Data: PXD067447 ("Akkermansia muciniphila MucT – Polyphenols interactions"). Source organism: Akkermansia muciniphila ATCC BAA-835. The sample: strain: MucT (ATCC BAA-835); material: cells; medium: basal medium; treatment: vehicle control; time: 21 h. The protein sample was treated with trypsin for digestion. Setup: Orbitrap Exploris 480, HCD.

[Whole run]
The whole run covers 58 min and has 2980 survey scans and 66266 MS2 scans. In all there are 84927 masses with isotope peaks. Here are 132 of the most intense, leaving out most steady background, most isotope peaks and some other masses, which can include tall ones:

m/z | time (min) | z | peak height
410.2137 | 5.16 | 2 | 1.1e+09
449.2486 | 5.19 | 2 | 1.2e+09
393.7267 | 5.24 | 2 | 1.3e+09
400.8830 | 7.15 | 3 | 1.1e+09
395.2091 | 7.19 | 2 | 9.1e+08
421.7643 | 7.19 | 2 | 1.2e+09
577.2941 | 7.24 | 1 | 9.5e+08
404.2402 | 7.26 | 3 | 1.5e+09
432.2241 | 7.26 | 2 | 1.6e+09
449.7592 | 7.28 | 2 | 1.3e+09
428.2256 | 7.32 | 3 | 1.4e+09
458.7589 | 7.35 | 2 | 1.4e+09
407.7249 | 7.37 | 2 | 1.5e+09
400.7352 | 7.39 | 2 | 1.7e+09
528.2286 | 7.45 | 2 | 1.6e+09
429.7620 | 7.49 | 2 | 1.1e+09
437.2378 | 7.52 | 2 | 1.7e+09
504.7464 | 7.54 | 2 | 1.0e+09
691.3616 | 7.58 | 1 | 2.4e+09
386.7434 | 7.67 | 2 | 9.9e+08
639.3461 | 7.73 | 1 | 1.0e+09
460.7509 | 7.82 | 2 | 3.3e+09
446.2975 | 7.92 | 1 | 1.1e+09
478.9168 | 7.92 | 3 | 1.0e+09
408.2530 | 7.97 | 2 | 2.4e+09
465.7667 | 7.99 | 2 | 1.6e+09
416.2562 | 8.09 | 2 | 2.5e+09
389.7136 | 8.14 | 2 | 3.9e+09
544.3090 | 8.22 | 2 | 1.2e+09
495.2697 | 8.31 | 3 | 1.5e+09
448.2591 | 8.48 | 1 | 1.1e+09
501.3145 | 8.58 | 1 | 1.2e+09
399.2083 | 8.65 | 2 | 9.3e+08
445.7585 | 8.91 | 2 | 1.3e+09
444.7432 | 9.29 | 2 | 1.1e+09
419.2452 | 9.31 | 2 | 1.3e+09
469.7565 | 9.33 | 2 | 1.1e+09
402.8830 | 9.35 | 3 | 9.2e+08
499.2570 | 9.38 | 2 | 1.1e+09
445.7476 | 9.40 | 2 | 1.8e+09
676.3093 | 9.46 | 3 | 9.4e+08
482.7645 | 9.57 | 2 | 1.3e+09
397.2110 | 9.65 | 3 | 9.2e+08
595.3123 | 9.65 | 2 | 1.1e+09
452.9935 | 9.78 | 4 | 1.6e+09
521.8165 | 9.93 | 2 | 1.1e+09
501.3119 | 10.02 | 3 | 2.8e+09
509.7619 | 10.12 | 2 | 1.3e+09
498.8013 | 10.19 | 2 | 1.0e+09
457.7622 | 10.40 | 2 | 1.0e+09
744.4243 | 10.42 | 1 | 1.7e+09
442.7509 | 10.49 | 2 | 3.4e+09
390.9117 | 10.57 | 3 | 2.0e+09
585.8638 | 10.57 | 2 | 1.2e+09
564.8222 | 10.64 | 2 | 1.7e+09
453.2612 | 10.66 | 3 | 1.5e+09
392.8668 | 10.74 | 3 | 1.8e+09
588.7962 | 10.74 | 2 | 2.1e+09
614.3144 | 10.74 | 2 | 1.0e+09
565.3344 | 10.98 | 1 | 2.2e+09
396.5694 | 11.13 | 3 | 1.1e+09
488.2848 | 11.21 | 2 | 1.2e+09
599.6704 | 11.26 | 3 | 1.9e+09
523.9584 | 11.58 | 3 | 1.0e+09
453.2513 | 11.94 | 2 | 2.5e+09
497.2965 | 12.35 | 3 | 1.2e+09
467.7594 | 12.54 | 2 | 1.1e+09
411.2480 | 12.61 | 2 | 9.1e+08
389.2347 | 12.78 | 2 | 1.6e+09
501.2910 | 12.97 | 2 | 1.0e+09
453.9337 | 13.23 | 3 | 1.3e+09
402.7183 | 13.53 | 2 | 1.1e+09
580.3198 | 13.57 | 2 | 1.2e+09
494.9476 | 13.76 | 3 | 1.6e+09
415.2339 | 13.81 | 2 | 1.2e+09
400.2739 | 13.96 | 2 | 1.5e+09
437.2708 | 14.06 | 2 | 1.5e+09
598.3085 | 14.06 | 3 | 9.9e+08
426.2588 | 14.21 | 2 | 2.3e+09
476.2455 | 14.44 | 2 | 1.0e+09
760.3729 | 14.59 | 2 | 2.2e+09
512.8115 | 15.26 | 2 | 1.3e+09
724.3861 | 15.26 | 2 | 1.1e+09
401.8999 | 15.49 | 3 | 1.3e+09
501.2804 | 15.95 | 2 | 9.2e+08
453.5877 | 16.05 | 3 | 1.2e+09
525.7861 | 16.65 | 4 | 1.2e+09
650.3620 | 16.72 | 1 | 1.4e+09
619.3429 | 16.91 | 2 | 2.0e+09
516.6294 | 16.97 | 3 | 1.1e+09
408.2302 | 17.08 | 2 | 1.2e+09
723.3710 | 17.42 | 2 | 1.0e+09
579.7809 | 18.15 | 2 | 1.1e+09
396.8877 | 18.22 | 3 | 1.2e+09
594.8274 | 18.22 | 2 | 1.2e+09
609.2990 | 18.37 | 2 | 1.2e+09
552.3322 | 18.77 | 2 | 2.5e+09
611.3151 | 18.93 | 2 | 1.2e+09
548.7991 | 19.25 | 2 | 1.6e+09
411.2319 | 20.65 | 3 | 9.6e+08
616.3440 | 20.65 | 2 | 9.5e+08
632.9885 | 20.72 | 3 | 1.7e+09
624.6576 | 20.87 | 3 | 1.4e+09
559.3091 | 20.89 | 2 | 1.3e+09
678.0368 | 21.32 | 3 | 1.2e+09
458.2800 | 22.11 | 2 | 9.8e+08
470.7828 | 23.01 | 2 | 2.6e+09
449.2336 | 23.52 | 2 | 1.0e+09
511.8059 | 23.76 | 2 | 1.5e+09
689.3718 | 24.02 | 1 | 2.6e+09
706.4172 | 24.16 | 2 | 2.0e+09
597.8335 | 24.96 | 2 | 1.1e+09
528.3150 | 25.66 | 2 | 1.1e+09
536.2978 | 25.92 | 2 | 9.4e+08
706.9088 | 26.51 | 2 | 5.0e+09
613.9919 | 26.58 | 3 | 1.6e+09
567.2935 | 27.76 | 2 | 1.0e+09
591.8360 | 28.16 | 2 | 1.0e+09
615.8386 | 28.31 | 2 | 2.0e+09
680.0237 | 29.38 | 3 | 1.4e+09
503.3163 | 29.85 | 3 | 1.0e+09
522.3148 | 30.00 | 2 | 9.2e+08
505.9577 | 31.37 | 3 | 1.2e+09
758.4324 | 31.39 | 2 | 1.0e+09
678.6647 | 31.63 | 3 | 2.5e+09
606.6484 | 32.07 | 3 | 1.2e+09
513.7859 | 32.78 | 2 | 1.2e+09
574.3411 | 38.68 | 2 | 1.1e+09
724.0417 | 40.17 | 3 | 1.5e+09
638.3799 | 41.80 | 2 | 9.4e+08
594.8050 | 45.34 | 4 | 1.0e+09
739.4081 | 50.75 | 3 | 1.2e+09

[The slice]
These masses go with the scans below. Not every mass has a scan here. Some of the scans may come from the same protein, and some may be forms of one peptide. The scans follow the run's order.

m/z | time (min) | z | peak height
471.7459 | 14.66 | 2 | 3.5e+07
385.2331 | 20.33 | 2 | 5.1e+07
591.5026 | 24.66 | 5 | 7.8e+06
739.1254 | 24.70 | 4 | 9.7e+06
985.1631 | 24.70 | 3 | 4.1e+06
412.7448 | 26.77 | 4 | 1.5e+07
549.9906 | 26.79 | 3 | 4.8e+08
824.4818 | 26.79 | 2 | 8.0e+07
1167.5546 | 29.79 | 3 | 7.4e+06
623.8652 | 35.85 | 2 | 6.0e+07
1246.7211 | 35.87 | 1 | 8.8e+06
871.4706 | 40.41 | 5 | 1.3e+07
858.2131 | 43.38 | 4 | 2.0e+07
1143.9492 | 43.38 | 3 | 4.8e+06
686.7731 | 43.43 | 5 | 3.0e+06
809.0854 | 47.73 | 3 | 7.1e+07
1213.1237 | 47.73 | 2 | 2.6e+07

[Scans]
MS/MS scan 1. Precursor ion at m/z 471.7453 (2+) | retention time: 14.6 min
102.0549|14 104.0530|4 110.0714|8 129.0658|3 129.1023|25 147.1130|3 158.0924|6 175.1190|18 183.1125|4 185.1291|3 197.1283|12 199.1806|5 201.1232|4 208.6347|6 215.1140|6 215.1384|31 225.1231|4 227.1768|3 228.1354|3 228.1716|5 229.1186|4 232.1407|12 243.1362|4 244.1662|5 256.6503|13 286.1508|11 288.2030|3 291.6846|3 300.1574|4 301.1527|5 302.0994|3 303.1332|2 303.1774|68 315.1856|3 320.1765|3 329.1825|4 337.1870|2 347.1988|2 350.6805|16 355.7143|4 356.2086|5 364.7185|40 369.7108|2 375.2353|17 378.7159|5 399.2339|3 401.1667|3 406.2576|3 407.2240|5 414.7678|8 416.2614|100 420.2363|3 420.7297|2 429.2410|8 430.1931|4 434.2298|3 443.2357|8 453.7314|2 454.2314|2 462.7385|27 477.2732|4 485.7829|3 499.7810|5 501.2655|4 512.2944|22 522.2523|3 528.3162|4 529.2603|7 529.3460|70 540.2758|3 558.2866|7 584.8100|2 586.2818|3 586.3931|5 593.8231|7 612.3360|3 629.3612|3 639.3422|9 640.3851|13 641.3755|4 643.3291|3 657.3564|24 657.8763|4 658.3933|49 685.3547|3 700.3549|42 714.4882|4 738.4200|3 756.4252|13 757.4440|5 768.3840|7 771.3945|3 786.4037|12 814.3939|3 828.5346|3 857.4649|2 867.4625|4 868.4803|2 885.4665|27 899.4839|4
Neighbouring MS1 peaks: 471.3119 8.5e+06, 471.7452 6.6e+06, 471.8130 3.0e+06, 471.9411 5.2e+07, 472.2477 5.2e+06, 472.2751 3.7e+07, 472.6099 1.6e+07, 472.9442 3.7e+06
Matched peaks:
- 102.0549: a1
- 104.0530: immonium M
- 110.0714: immonium H
- 158.0924: y1-NH3
- 175.1190: y1
- 215.1384: a2
- 225.1231: b2-H2O
- 243.1362: b2
- 256.6503: y4++
- 288.2030: y2
- 300.1574: b3
- 350.6805: y6++
- 375.2353: y3
- 407.2240: y7++
- 462.7385: p-H2O++
- 512.2944: y4
- 643.3291: y5
- 700.3549: y6
First choice: EIGMHSLR
Estimated confidence: very high

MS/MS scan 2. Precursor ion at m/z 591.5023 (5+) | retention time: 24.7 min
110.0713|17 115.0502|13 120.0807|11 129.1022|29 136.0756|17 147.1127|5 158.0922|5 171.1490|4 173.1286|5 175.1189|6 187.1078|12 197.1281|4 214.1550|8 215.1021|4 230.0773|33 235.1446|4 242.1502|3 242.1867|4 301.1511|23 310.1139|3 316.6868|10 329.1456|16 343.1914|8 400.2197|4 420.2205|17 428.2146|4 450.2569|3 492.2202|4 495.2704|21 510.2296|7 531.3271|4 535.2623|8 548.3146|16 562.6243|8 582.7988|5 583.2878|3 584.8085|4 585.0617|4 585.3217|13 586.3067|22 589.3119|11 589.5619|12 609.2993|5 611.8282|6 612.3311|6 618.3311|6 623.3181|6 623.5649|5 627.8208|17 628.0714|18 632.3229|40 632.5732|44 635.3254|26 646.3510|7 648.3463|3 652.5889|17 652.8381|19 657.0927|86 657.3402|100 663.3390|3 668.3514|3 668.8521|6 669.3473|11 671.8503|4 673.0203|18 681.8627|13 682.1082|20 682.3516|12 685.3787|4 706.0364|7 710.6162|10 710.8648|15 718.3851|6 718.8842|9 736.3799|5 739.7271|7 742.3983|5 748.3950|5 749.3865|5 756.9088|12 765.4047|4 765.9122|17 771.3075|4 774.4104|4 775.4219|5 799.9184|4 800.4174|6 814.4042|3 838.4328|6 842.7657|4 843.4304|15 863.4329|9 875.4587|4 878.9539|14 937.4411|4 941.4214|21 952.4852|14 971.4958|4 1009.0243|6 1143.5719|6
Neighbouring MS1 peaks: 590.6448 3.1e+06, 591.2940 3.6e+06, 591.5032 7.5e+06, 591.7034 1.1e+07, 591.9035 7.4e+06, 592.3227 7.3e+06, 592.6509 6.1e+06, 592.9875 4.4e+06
Matched peaks:
- 110.0713: immonium H
- 115.0502: b2
- 120.0807: immonium F
- 158.0922: y1-NH3
- 175.1189: y1
- 230.0773: b3
- 301.1511: a4
- 310.1139: int GDH
- 329.1456: b4
- 343.1914: y6++
- 400.2197: a5
- 420.2205: y4
- 428.2146: b5
- 450.2569: y8++
- 495.2704: y13+++
- 548.3146: y5
- 562.6243: y15+++
- 586.3067: y16+++
- 635.3254: y17+++
- 668.3514: y6-NH3
- 673.0203: y18+++
- 685.3787: y6
- 706.0364: y19+++
- 739.7271: y20+++
- 742.3983: y13++
- 799.9184: y14++
- 800.4174: y14++ M+1
- 842.7657: y23+++
- 843.4304: y15++
- 878.9539: y16++
- 937.4411: b10
- 952.4852: y17++
- 1009.0243: y18++
First choice: GGDVVGDHTVIFASDGERLELTHKASSR
Estimated confidence: very high

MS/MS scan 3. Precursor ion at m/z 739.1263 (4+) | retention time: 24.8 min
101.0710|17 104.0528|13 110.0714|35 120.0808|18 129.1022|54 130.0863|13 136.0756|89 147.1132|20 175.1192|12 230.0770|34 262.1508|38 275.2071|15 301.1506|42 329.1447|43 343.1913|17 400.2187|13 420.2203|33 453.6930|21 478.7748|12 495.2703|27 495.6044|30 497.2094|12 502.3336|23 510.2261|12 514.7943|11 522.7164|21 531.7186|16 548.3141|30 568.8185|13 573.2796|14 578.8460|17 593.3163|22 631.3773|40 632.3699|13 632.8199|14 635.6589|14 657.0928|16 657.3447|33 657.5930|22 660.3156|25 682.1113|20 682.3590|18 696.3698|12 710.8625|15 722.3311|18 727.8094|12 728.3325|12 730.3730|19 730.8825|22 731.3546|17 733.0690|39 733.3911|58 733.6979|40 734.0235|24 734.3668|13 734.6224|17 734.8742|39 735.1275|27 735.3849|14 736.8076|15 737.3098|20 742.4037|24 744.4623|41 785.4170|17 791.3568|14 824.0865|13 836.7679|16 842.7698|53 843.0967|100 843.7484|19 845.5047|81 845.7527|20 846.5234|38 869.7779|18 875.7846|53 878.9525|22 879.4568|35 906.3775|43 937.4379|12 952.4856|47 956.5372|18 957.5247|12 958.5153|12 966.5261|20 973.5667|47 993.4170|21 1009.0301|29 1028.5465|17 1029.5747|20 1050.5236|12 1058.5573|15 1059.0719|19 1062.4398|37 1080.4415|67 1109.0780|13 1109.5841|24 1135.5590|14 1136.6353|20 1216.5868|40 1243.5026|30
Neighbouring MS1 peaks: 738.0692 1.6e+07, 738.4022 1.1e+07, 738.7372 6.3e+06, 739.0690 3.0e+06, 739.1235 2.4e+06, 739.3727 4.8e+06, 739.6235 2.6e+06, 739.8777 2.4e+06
The same neutral mass as scan 2, at another charge and at about the same time. Shared peaks include that scan's y5, y6++, y13++, y13+++, y16++, y17++, y18++ and y23+++.
Matched peaks:
- 110.0714: immonium H
- 120.0808: immonium F
- 175.1192: y1
- 230.0770: b3
- 262.1508: y2
- 301.1506: a4
- 329.1447: b4
- 343.1913: y6++
- 420.2203: y4
- 495.2703: y13+++
- 495.6044: y13+++ M+1
- 548.3141: y5
- 733.3911: y13-H2O++
- 734.6224: p-H2O++++
- 734.8742: p-NH3++++
- 735.1275: p-NH3++++ M+1
- 735.3849: p-NH3++++ M+2
- 742.4037: y13++
- 785.4170: y21+++
- 842.7698: y23+++
- 843.0967: y23+++ M+1
- 875.7846: y24+++
- 878.9525: y16++
- 879.4568: y16++ M+1
- 937.4379: b10
- 952.4856: y17++
- 1009.0301: y18++
- 1028.5465: y9
- 1050.5236: b11
- 1058.5573: y19++
- 1109.0780: y20++
- 1109.5841: y20++ M+1
First choice: GGDVVGDHTVIFASDGERLELTHKASSR
Estimated confidence: very high

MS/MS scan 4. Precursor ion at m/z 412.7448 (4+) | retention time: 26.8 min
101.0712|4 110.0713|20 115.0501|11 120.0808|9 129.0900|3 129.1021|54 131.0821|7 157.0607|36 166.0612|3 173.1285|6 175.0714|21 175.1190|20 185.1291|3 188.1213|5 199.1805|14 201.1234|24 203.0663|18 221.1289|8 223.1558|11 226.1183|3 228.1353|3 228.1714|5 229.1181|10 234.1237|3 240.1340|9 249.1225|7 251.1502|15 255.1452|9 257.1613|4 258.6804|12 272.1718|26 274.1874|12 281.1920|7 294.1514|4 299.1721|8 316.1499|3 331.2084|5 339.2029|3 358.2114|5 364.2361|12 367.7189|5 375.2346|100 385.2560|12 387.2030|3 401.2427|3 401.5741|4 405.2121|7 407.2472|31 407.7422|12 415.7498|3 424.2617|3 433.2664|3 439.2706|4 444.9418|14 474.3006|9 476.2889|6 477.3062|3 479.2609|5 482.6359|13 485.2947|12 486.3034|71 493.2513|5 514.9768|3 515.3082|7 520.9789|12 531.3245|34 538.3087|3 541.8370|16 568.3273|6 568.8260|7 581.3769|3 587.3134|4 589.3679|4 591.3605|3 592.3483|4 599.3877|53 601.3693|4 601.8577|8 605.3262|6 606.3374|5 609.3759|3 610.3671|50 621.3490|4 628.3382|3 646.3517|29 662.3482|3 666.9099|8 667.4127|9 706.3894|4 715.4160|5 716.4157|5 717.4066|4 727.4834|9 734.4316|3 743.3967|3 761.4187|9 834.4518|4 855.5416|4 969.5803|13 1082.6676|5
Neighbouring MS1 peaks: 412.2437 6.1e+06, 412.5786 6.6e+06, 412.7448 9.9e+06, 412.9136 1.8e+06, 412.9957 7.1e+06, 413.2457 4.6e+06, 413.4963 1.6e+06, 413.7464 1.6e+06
Matched peaks:
- 101.0712: immonium Q
- 110.0713: immonium H
- 175.0714: a2
- 175.1190: y1
- 201.1234: int DL-CO
- 203.0663: b2
- 223.1558: int IH-CO
- 228.1353: int IN
- 229.1181: int DL
- 251.1502: int IH
- 255.1452: y2-NH3
- 257.1613: int QK
- 272.1718: y2
- 316.1499: b3
- 364.2361: int LIH
- 385.2560: y3
- 407.2472: y10+++
- 444.9418: y11+++
- 476.2889: y8-H2O++
- 479.2609: int DLIH
- 482.6359: y12+++
- 485.2947: y8++
- 486.3034: y4
- 493.2513: int HINQ
- 520.9789: y13+++
- 541.8370: y9++
- 581.3769: y5-H2O
- 599.3877: y5
- 601.8577: y10-NH3++
- 610.3671: y10++
- 666.9099: y11++
- 667.4127: y11++ M+1
- 727.4834: y6
- 855.5416: y7
- 969.5803: y8
- 1082.6676: y9
First choice: SDLIHINQKLTIPR
Estimated confidence: very high
Further peaks fit a co-eluting peptide: VKTFLDGVTVR/3 at m/z 412.24, with b2 228.1714, y2 274.1874, y3 375.2346, y4 474.3006, y5 531.3245, b5 589.3679, y6 646.3517, b7 761.4187

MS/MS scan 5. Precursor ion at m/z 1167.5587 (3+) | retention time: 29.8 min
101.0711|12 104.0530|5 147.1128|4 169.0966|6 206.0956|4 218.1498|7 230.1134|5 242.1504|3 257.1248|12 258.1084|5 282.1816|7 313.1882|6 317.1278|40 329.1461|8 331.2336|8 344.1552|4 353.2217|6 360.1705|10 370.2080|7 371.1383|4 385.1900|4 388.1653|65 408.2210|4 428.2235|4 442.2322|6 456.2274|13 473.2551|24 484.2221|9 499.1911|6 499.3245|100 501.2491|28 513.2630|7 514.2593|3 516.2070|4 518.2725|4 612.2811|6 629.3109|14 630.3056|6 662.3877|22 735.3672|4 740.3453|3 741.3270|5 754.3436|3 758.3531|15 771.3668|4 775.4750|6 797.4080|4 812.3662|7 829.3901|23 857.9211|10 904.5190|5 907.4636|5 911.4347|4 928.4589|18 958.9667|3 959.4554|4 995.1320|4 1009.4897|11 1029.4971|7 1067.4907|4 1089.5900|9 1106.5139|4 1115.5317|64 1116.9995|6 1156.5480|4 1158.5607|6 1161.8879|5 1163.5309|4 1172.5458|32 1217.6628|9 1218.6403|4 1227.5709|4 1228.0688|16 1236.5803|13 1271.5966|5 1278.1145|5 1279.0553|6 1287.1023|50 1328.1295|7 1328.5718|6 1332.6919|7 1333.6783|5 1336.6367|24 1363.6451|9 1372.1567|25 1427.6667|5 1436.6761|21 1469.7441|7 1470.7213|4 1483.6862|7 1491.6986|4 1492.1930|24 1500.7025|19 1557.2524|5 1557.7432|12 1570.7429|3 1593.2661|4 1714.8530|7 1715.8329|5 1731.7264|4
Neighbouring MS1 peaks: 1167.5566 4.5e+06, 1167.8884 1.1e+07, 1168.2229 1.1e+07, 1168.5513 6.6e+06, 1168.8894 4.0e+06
Matched peaks:
- 101.0711: immonium Q
- 104.0530: immonium M
- 147.1128: y1
- 169.0966: int PA
- 218.1498: y2
- 230.1134: int TQ
- 242.1504: int IQ
- 257.1248: int GQA
- 258.1084: int QE
- 282.1816: int PAL
- 313.1882: int QAI
- 317.1278: b3
- 329.1461: int QEA
- 331.2336: y3
- 344.1552: int TQN
- 353.2217: int PALA
- 360.1705: a4
- 370.2080: int GQAI
- 371.1383: b4-NH3
- 388.1653: b4
- 442.2322: int AIQE
- 473.2551: a5
- 484.2221: b5-NH3
- 499.3245: y5
- 501.2491: b5
- 612.2811: b6-NH3
- 629.3109: b6
- 662.3877: y6
- 735.3672: y13++
- 740.3453: b7-H2O
- 741.3270: b7-NH3
- 758.3531: b7
- 775.4750: y7
- 812.3662: b8-NH3
- 829.3901: b8
- 857.9211: y16++
- 904.5190: y8
- 907.4636: y17++
- 911.4347: b9-NH3
- 928.4589: b9
- 958.9667: y18++
- 1009.4897: y19++
- 1029.4971: b10
- 1089.5900: y10
- 1106.5139: y21-H2O++
- 1115.5317: y21++
- 1161.8879: p-NH3+++
- 1163.5309: y22-H2O++
- 1172.5458: y22++
- 1217.6628: y11
- 1227.5709: y23-H2O++
- 1228.0688: y23-NH3++
- 1236.5803: y23++
- 1271.5966: b12
- 1278.1145: y24-H2O++
- 1287.1023: y24++
- 1328.1295: y25-NH3++
- 1332.6919: y12
- 1336.6367: y25++
- 1363.6451: y26-NH3++
- 1372.1567: y26++
- 1427.6667: y27-H2O++
- 1436.6761: y27++
- 1469.7441: y13
- 1483.6862: b14
- 1491.6986: y28-H2O++
- 1492.1930: y28-NH3++
- 1500.7025: y28++
- 1557.2524: y29++
- 1557.7432: y29++ M+1
- 1714.8530: y16
First choice: MGQAIQEAVTQNPDTCVGSTHDQGQELYPALAK
Estimated confidence: very high

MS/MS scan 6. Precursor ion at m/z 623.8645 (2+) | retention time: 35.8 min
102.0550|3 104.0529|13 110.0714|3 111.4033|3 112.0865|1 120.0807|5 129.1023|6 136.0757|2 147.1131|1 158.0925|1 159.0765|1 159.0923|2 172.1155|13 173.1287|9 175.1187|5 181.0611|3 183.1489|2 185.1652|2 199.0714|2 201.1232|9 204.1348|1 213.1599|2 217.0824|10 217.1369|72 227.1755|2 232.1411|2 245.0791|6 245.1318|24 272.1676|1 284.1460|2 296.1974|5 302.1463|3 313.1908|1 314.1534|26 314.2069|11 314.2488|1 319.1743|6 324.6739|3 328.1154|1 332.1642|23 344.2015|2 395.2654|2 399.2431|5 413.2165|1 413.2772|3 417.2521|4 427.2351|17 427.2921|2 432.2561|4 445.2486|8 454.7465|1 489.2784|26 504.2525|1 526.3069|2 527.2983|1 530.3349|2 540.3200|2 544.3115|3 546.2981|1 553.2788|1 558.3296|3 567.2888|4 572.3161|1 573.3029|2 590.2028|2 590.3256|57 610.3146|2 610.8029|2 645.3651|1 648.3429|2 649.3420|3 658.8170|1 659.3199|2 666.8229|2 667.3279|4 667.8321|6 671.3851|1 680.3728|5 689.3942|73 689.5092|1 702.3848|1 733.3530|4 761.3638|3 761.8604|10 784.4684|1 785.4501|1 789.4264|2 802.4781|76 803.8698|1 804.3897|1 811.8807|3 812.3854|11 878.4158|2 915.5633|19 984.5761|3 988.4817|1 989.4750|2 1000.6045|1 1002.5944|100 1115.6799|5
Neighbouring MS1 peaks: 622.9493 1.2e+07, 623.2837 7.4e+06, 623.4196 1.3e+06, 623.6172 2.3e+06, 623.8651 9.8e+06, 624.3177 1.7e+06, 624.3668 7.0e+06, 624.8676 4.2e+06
Matched peaks:
- 104.0529: immonium M
- 112.0865: immonium R-NH3
- 158.0925: y1-NH3
- 159.0765: int TG
- 173.1287: int IS-CO
- 175.1187: y1
- 185.1652: int LV-CO
- 201.1232: int IS
- 213.1599: int LV
- 217.1369: a2
- 227.1755: int IL
- 232.1411: y2
- 245.1318: b2
- 296.1974: int ISI-H2O
- 302.1463: y3-NH3
- 314.1534: b3-H2O
- 314.2069: int ISI
- 319.1743: y3
- 332.1642: b3
- 413.2772: int SILV
- 417.2521: a4
- 427.2351: b4-H2O
- 427.2921: int ISIL
- 432.2561: y4
- 445.2486: b4
- 489.2784: y5
- 530.3349: a5
- 540.3200: b5-H2O
- 558.3296: b5
- 572.3161: y6-H2O
- 573.3029: y6-NH3
- 590.3256: y6
- 671.3851: y7-H2O
- 689.3942: y7
- 784.4684: y8-H2O
- 785.4501: y8-NH3
- 802.4781: y8
- 915.5633: y9
- 984.5761: y10-H2O
- 1002.5944: y10
- 1115.6799: y11
First choice: MISILVTGISGR
Estimated confidence: very high

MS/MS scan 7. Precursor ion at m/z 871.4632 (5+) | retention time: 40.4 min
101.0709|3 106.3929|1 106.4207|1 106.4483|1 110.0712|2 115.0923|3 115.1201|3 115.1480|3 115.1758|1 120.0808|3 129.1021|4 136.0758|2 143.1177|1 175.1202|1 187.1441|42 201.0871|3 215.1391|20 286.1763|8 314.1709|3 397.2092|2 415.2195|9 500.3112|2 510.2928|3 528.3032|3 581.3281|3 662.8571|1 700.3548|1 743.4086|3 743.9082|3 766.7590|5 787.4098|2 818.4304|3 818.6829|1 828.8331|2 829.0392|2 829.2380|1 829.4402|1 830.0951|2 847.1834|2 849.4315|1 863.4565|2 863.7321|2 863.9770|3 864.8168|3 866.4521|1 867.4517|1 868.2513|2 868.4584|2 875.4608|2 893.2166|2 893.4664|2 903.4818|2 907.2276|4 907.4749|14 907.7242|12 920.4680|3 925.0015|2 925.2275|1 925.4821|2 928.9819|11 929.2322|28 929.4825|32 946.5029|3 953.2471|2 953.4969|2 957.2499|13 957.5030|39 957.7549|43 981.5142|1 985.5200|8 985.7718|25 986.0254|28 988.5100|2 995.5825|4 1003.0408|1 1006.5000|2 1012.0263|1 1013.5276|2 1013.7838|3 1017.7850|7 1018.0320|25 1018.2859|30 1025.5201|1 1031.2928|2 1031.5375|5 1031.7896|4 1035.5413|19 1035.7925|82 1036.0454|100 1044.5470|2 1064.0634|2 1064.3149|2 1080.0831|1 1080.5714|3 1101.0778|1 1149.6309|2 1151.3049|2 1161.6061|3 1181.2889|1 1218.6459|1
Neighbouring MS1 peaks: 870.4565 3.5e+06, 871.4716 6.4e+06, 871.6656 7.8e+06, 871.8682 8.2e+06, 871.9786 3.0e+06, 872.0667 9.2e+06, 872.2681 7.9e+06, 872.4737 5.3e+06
Matched peaks:
- 110.0712: immonium H
- 120.0808: immonium F
- 136.0758: immonium Y
- 175.1202: y1
- 187.1441: a2
- 215.1391: b2
- 286.1763: b3
- 397.2092: b4-H2O
- 415.2195: b4
- 500.3112: a5
- 510.2928: b5-H2O
- 528.3032: b5
- 700.3548: y6
- 864.8168: y24+++
- 1218.6459: b34+++
First choice: TLAEILSGAIDRNYEDSVVFGREGLVGPRPAKEIGMHSLR
Estimated confidence: low

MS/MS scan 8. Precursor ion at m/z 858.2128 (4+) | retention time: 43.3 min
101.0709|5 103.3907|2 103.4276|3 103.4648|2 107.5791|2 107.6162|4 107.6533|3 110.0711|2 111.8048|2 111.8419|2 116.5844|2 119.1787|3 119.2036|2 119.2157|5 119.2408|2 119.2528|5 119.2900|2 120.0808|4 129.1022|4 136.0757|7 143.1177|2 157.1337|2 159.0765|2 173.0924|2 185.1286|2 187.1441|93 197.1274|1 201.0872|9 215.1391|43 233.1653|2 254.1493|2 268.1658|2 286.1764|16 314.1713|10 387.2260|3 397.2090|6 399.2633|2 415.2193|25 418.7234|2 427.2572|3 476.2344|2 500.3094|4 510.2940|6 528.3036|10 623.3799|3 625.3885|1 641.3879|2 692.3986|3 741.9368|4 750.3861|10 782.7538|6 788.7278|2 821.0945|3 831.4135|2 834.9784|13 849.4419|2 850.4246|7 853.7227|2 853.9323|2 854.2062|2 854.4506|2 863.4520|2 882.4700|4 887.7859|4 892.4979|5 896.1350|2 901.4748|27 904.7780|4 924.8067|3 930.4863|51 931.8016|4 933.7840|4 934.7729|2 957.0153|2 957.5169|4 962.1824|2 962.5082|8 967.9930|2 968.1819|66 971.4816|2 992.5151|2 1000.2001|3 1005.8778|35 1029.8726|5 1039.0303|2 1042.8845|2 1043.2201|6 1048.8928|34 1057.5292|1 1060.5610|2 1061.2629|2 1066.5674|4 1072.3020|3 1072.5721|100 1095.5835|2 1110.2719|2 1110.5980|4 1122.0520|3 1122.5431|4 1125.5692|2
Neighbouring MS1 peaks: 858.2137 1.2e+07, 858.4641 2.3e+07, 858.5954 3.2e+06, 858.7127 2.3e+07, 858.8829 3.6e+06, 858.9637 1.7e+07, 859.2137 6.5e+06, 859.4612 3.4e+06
Matched peaks:
- 120.0808: immonium F
- 129.1022: y1-H2O
- 136.0757: immonium Y
- 157.1337: int LA-CO
- 173.0924: int AE-CO
- 185.1286: int LA
- 187.1441: a2
- 197.1274: b2-H2O
- 201.0872: int AE
- 215.1391: b2
- 254.1493: int VGP
- 268.1658: b3-H2O
- 286.1764: b3
- 314.1713: int LAE
- 387.2260: a4
- 397.2090: b4-H2O
- 415.2193: b4
- 427.2572: int LAEI
- 500.3094: a5
- 510.2940: b5-H2O
- 528.3036: b5
- 623.3799: b6-H2O
- 625.3885: y6
- 641.3879: b6
- 692.3986: y13++
- 741.9368: y14++
- 782.7538: y21+++
- 821.0945: y22+++
- 834.9784: y16++
- 853.7227: p-H2O++++
- 882.4700: y24+++
- 892.4979: y17++
- 901.4748: y25+++
- 930.4863: y26+++
- 957.0153: y18++
- 957.5169: y18++ M+1
- 968.1819: y27+++
- 1005.8778: y28+++
- 1048.8928: y29+++
- 1066.5674: b11-H2O
- 1072.5721: y30+++
- 1095.5835: y20++
- 1110.2719: y31+++
- 1110.5980: y31+++ M+1
First choice: TLAEILSGAIDRNYEDSVVFGREGLVGPRPAK
Estimated confidence: very high

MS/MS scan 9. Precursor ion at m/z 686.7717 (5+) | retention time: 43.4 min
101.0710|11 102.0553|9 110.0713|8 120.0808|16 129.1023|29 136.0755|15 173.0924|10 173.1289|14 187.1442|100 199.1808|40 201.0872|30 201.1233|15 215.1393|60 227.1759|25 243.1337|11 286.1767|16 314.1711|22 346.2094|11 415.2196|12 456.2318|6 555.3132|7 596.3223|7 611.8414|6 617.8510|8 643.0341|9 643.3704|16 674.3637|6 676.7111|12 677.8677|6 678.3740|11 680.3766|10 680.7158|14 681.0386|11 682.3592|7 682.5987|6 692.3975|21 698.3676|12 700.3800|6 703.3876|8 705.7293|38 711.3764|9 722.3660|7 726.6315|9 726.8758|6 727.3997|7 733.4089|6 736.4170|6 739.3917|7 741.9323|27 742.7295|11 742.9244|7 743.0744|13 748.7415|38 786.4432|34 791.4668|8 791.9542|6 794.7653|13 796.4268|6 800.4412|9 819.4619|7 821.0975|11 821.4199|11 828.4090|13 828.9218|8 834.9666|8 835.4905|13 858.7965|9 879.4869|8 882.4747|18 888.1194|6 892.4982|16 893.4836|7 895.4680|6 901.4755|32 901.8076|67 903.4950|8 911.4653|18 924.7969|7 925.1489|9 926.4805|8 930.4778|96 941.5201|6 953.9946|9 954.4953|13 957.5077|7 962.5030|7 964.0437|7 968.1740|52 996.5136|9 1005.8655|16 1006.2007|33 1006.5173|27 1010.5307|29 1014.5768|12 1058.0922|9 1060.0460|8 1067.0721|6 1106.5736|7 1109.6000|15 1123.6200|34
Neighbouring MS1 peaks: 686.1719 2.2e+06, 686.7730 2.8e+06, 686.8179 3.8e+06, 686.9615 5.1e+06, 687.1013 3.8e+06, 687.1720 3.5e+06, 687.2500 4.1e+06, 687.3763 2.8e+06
The same neutral mass as scan 8, at another charge and at about the same time. The peaks in common include scan 8's y16++, y17++, y22+++, y24+++, y25+++, y26+++, y27+++ and y28+++.
Matched peaks:
- 102.0553: immonium E
- 120.0808: immonium F
- 129.1023: y1-H2O
- 136.0755: immonium Y
- 187.1442: a2
- 201.1233: y2-NH3
- 215.1393: b2
- 286.1767: b3
- 314.1711: int LAE
- 415.2196: b4
- 611.8414: b12-H2O++
- 677.8677: b13++
- 692.3975: y13++
- 733.4089: y14-NH3++
- 741.9323: y14++
- 791.4668: y15++
- 821.0975: y22+++
- 834.9666: y16++
- 858.7965: y23+++
- 882.4747: y24+++
- 892.4982: y17++
- 901.4755: y25+++
- 901.8076: y25+++ M+1
- 930.4778: y26+++
- 968.1740: y27+++
- 1005.8655: y28+++
- 1006.2007: y28+++ M+1
First choice: TLAEILSGAIDRNYEDSVVFGREGLVGPRPAK
Estimated confidence: high

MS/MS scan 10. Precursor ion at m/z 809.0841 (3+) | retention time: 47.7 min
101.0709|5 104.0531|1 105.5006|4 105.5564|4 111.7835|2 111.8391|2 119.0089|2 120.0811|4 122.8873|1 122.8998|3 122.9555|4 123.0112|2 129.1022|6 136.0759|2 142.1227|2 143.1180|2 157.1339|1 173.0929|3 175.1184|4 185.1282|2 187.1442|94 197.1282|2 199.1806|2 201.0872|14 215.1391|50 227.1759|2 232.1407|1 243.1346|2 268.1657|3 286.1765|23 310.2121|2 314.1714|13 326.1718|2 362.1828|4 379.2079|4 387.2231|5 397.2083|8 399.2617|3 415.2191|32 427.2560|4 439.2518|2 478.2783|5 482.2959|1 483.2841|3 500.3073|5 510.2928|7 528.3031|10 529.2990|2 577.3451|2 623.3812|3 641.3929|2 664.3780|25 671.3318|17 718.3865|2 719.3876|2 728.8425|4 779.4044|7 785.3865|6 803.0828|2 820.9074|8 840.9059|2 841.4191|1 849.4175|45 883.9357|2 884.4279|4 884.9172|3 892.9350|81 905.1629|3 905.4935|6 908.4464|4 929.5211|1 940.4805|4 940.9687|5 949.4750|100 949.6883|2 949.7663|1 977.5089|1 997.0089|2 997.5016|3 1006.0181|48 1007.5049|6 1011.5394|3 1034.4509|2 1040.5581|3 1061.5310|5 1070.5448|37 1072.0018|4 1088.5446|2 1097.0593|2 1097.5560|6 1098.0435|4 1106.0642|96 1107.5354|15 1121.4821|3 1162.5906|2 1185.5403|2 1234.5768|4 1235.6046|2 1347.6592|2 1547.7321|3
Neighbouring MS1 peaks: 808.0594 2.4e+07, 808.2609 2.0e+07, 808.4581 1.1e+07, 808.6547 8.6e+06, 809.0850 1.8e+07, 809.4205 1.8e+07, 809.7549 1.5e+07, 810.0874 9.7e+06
Relative to scan 8, the neutral mass is about 1004.59 Da lighter. Recurring here: scan 8's b2, b3, b4, b5 and b6.
Matched peaks:
- 120.0811: immonium F
- 136.0759: immonium Y
- 157.1339: int LA-CO
- 173.0929: int AE-CO
- 175.1184: y1
- 185.1282: int LA
- 187.1442: a2
- 197.1282: b2-H2O
- 199.1806: int IL-CO
- 201.0872: int AE
- 215.1391: b2
- 227.1759: int IL
- 232.1407: y2
- 243.1346: int EI
- 268.1657: b3-H2O
- 286.1765: b3
- 314.1714: int LAE
- 362.1828: y3-NH3
- 379.2079: y3
- 387.2231: a4
- 397.2083: b4-H2O
- 415.2191: b4
- 427.2560: int LAEI
- 478.2783: y4
- 500.3073: a5
- 510.2928: b5-H2O
- 528.3031: b5
- 577.3451: y5
- 623.3812: b6-H2O
- 641.3929: b6
- 664.3780: y6
- 671.3318: y11++
- 728.8425: y12++
- 779.4044: y7
- 785.3865: y13++
- 803.0828: p-H2O+++
- 820.9074: y14++
- 840.9059: y15-NH3++
- 849.4175: y15++
- 883.9357: y16-H2O++
- 884.4279: y16-NH3++
- 892.9350: y16++
- 908.4464: y8
- 940.9687: y17-NH3++
- 949.4750: y17++
- 997.0089: y18-H2O++
- 997.5016: y18-NH3++
- 1006.0181: y18++
- 1061.5310: y19-H2O++
- 1070.5448: y19++
- 1088.5446: b20-H2O++
- 1097.0593: y20-H2O++
- 1097.5560: b20++
- 1106.0642: y20++
- 1162.5906: y21++
First choice: TLAEILSGAIDRNYEDSVVFGR
Estimated confidence: very high

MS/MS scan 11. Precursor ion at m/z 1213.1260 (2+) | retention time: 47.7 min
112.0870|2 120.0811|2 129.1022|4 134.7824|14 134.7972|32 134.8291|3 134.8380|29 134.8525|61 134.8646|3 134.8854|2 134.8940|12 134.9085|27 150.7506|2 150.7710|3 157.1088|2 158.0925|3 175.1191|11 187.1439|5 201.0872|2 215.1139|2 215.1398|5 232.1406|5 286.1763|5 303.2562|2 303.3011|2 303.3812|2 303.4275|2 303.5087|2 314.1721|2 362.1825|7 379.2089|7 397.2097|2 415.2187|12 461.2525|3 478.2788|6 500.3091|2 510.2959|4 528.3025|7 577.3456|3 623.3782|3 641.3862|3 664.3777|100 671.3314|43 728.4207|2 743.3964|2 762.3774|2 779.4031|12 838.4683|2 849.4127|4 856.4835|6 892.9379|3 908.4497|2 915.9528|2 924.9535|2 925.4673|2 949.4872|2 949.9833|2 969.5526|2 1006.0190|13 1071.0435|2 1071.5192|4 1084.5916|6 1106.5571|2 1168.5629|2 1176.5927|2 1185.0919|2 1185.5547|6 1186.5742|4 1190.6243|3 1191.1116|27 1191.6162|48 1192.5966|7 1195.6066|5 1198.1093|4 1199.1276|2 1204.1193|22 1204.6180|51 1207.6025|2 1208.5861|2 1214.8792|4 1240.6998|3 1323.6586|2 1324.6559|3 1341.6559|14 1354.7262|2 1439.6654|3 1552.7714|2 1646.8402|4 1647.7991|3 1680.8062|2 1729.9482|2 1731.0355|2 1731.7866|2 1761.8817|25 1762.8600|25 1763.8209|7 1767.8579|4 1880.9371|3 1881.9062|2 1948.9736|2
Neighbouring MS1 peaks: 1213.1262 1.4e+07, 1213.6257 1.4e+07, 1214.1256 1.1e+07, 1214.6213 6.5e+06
The same neutral mass as scan 10, in a different charge state and at about the same time. The peaks in common include scan 10's y5, y6, y7, y8, y11++, y15++, y16++ and y18++.
Matched peaks:
- 112.0870: immonium R-NH3
- 120.0811: immonium F
- 157.1088: y1-H2O
- 158.0925: y1-NH3
- 175.1191: y1
- 187.1439: a2
- 201.0872: int AE
- 215.1139: y2-NH3
- 215.1398: b2
- 232.1406: y2
- 286.1763: b3
- 314.1721: int LAE
- 362.1825: y3-NH3
- 379.2089: y3
- 397.2097: b4-H2O
- 415.2187: b4
- 461.2525: y4-NH3
- 478.2788: y4
- 500.3091: a5
- 510.2959: b5-H2O
- 528.3025: b5
- 577.3456: y5
- 623.3782: b6-H2O
- 641.3862: b6
- 664.3777: y6
- 671.3314: y11++
- 728.4207: b7
- 762.3774: y7-NH3
- 779.4031: y7
- 838.4683: b9-H2O
- 849.4127: y15++
- 856.4835: b9
- 892.9379: y16++
- 908.4497: y8
- 915.9528: b17-H2O++
- 924.9535: b17++
- 969.5526: b10
- 1006.0190: y18++
- 1071.5192: y9
- 1084.5916: b11
- 1185.5547: y10
- 1204.1193: p-H2O++
- 1204.6180: p-NH3++
- 1240.6998: b12
- 1323.6586: y11-H2O
- 1324.6559: y11-H2O M+1
- 1341.6559: y11
- 1354.7262: b13
- 1439.6654: y12-NH3
- 1646.8402: b15
- 1680.8062: y15-NH3
- 1761.8817: b16
- 1880.9371: y17-NH3
First choice: TLAEILSGAIDRNYEDSVVFGR
Estimated confidence: very high

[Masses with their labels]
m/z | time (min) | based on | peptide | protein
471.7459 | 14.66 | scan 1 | EIGMHSLR | dapB
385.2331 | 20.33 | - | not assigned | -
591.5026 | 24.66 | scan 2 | GGDVVGDHTVIFASDGERLELTHKASSR | dapB
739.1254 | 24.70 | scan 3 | GGDVVGDHTVIFASDGERLELTHKASSR | dapB
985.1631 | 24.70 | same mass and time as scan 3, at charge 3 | GGDVVGDHTVIFASDGERLELTHKASSR | dapB
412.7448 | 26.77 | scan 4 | SDLIHINQKLTIPR | Peptidoglycan-binding LysM (B2UQB9)
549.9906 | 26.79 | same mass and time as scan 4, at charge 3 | SDLIHINQKLTIPR | Peptidoglycan-binding LysM (B2UQB9)
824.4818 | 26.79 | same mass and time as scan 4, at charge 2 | SDLIHINQKLTIPR | Peptidoglycan-binding LysM (B2UQB9)
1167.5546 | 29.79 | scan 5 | MGQAIQEAVTQNPDTCVGSTHDQGQELYPALAK | dapB
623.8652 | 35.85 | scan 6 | MISILVTGISGR | dapB
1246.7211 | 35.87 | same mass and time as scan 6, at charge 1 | MISILVTGISGR | dapB
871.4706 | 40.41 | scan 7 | TLAEILSGAIDRNYEDSVVFGREGLVGPRPAKEIGMHSLR (uncertain) | dapB, if the peptide is right
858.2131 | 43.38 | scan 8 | TLAEILSGAIDRNYEDSVVFGREGLVGPRPAK | dapB
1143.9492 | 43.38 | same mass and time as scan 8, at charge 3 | TLAEILSGAIDRNYEDSVVFGREGLVGPRPAK | dapB
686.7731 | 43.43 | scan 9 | TLAEILSGAIDRNYEDSVVFGREGLVGPRPAK | dapB
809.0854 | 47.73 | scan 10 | TLAEILSGAIDRNYEDSVVFGR | dapB
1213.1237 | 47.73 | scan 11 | TLAEILSGAIDRNYEDSVVFGR | dapB

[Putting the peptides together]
- Scans 1, 2, 3, 5, 6, 8, 9, 10 and 11: 6 peptides of 4-hydroxy-tetrahydrodipicolinate reductase (dapB, B2UMF1). These scans cover residues 1-45 and 146-213 of its 246 residues. Scan 7 may belong here too.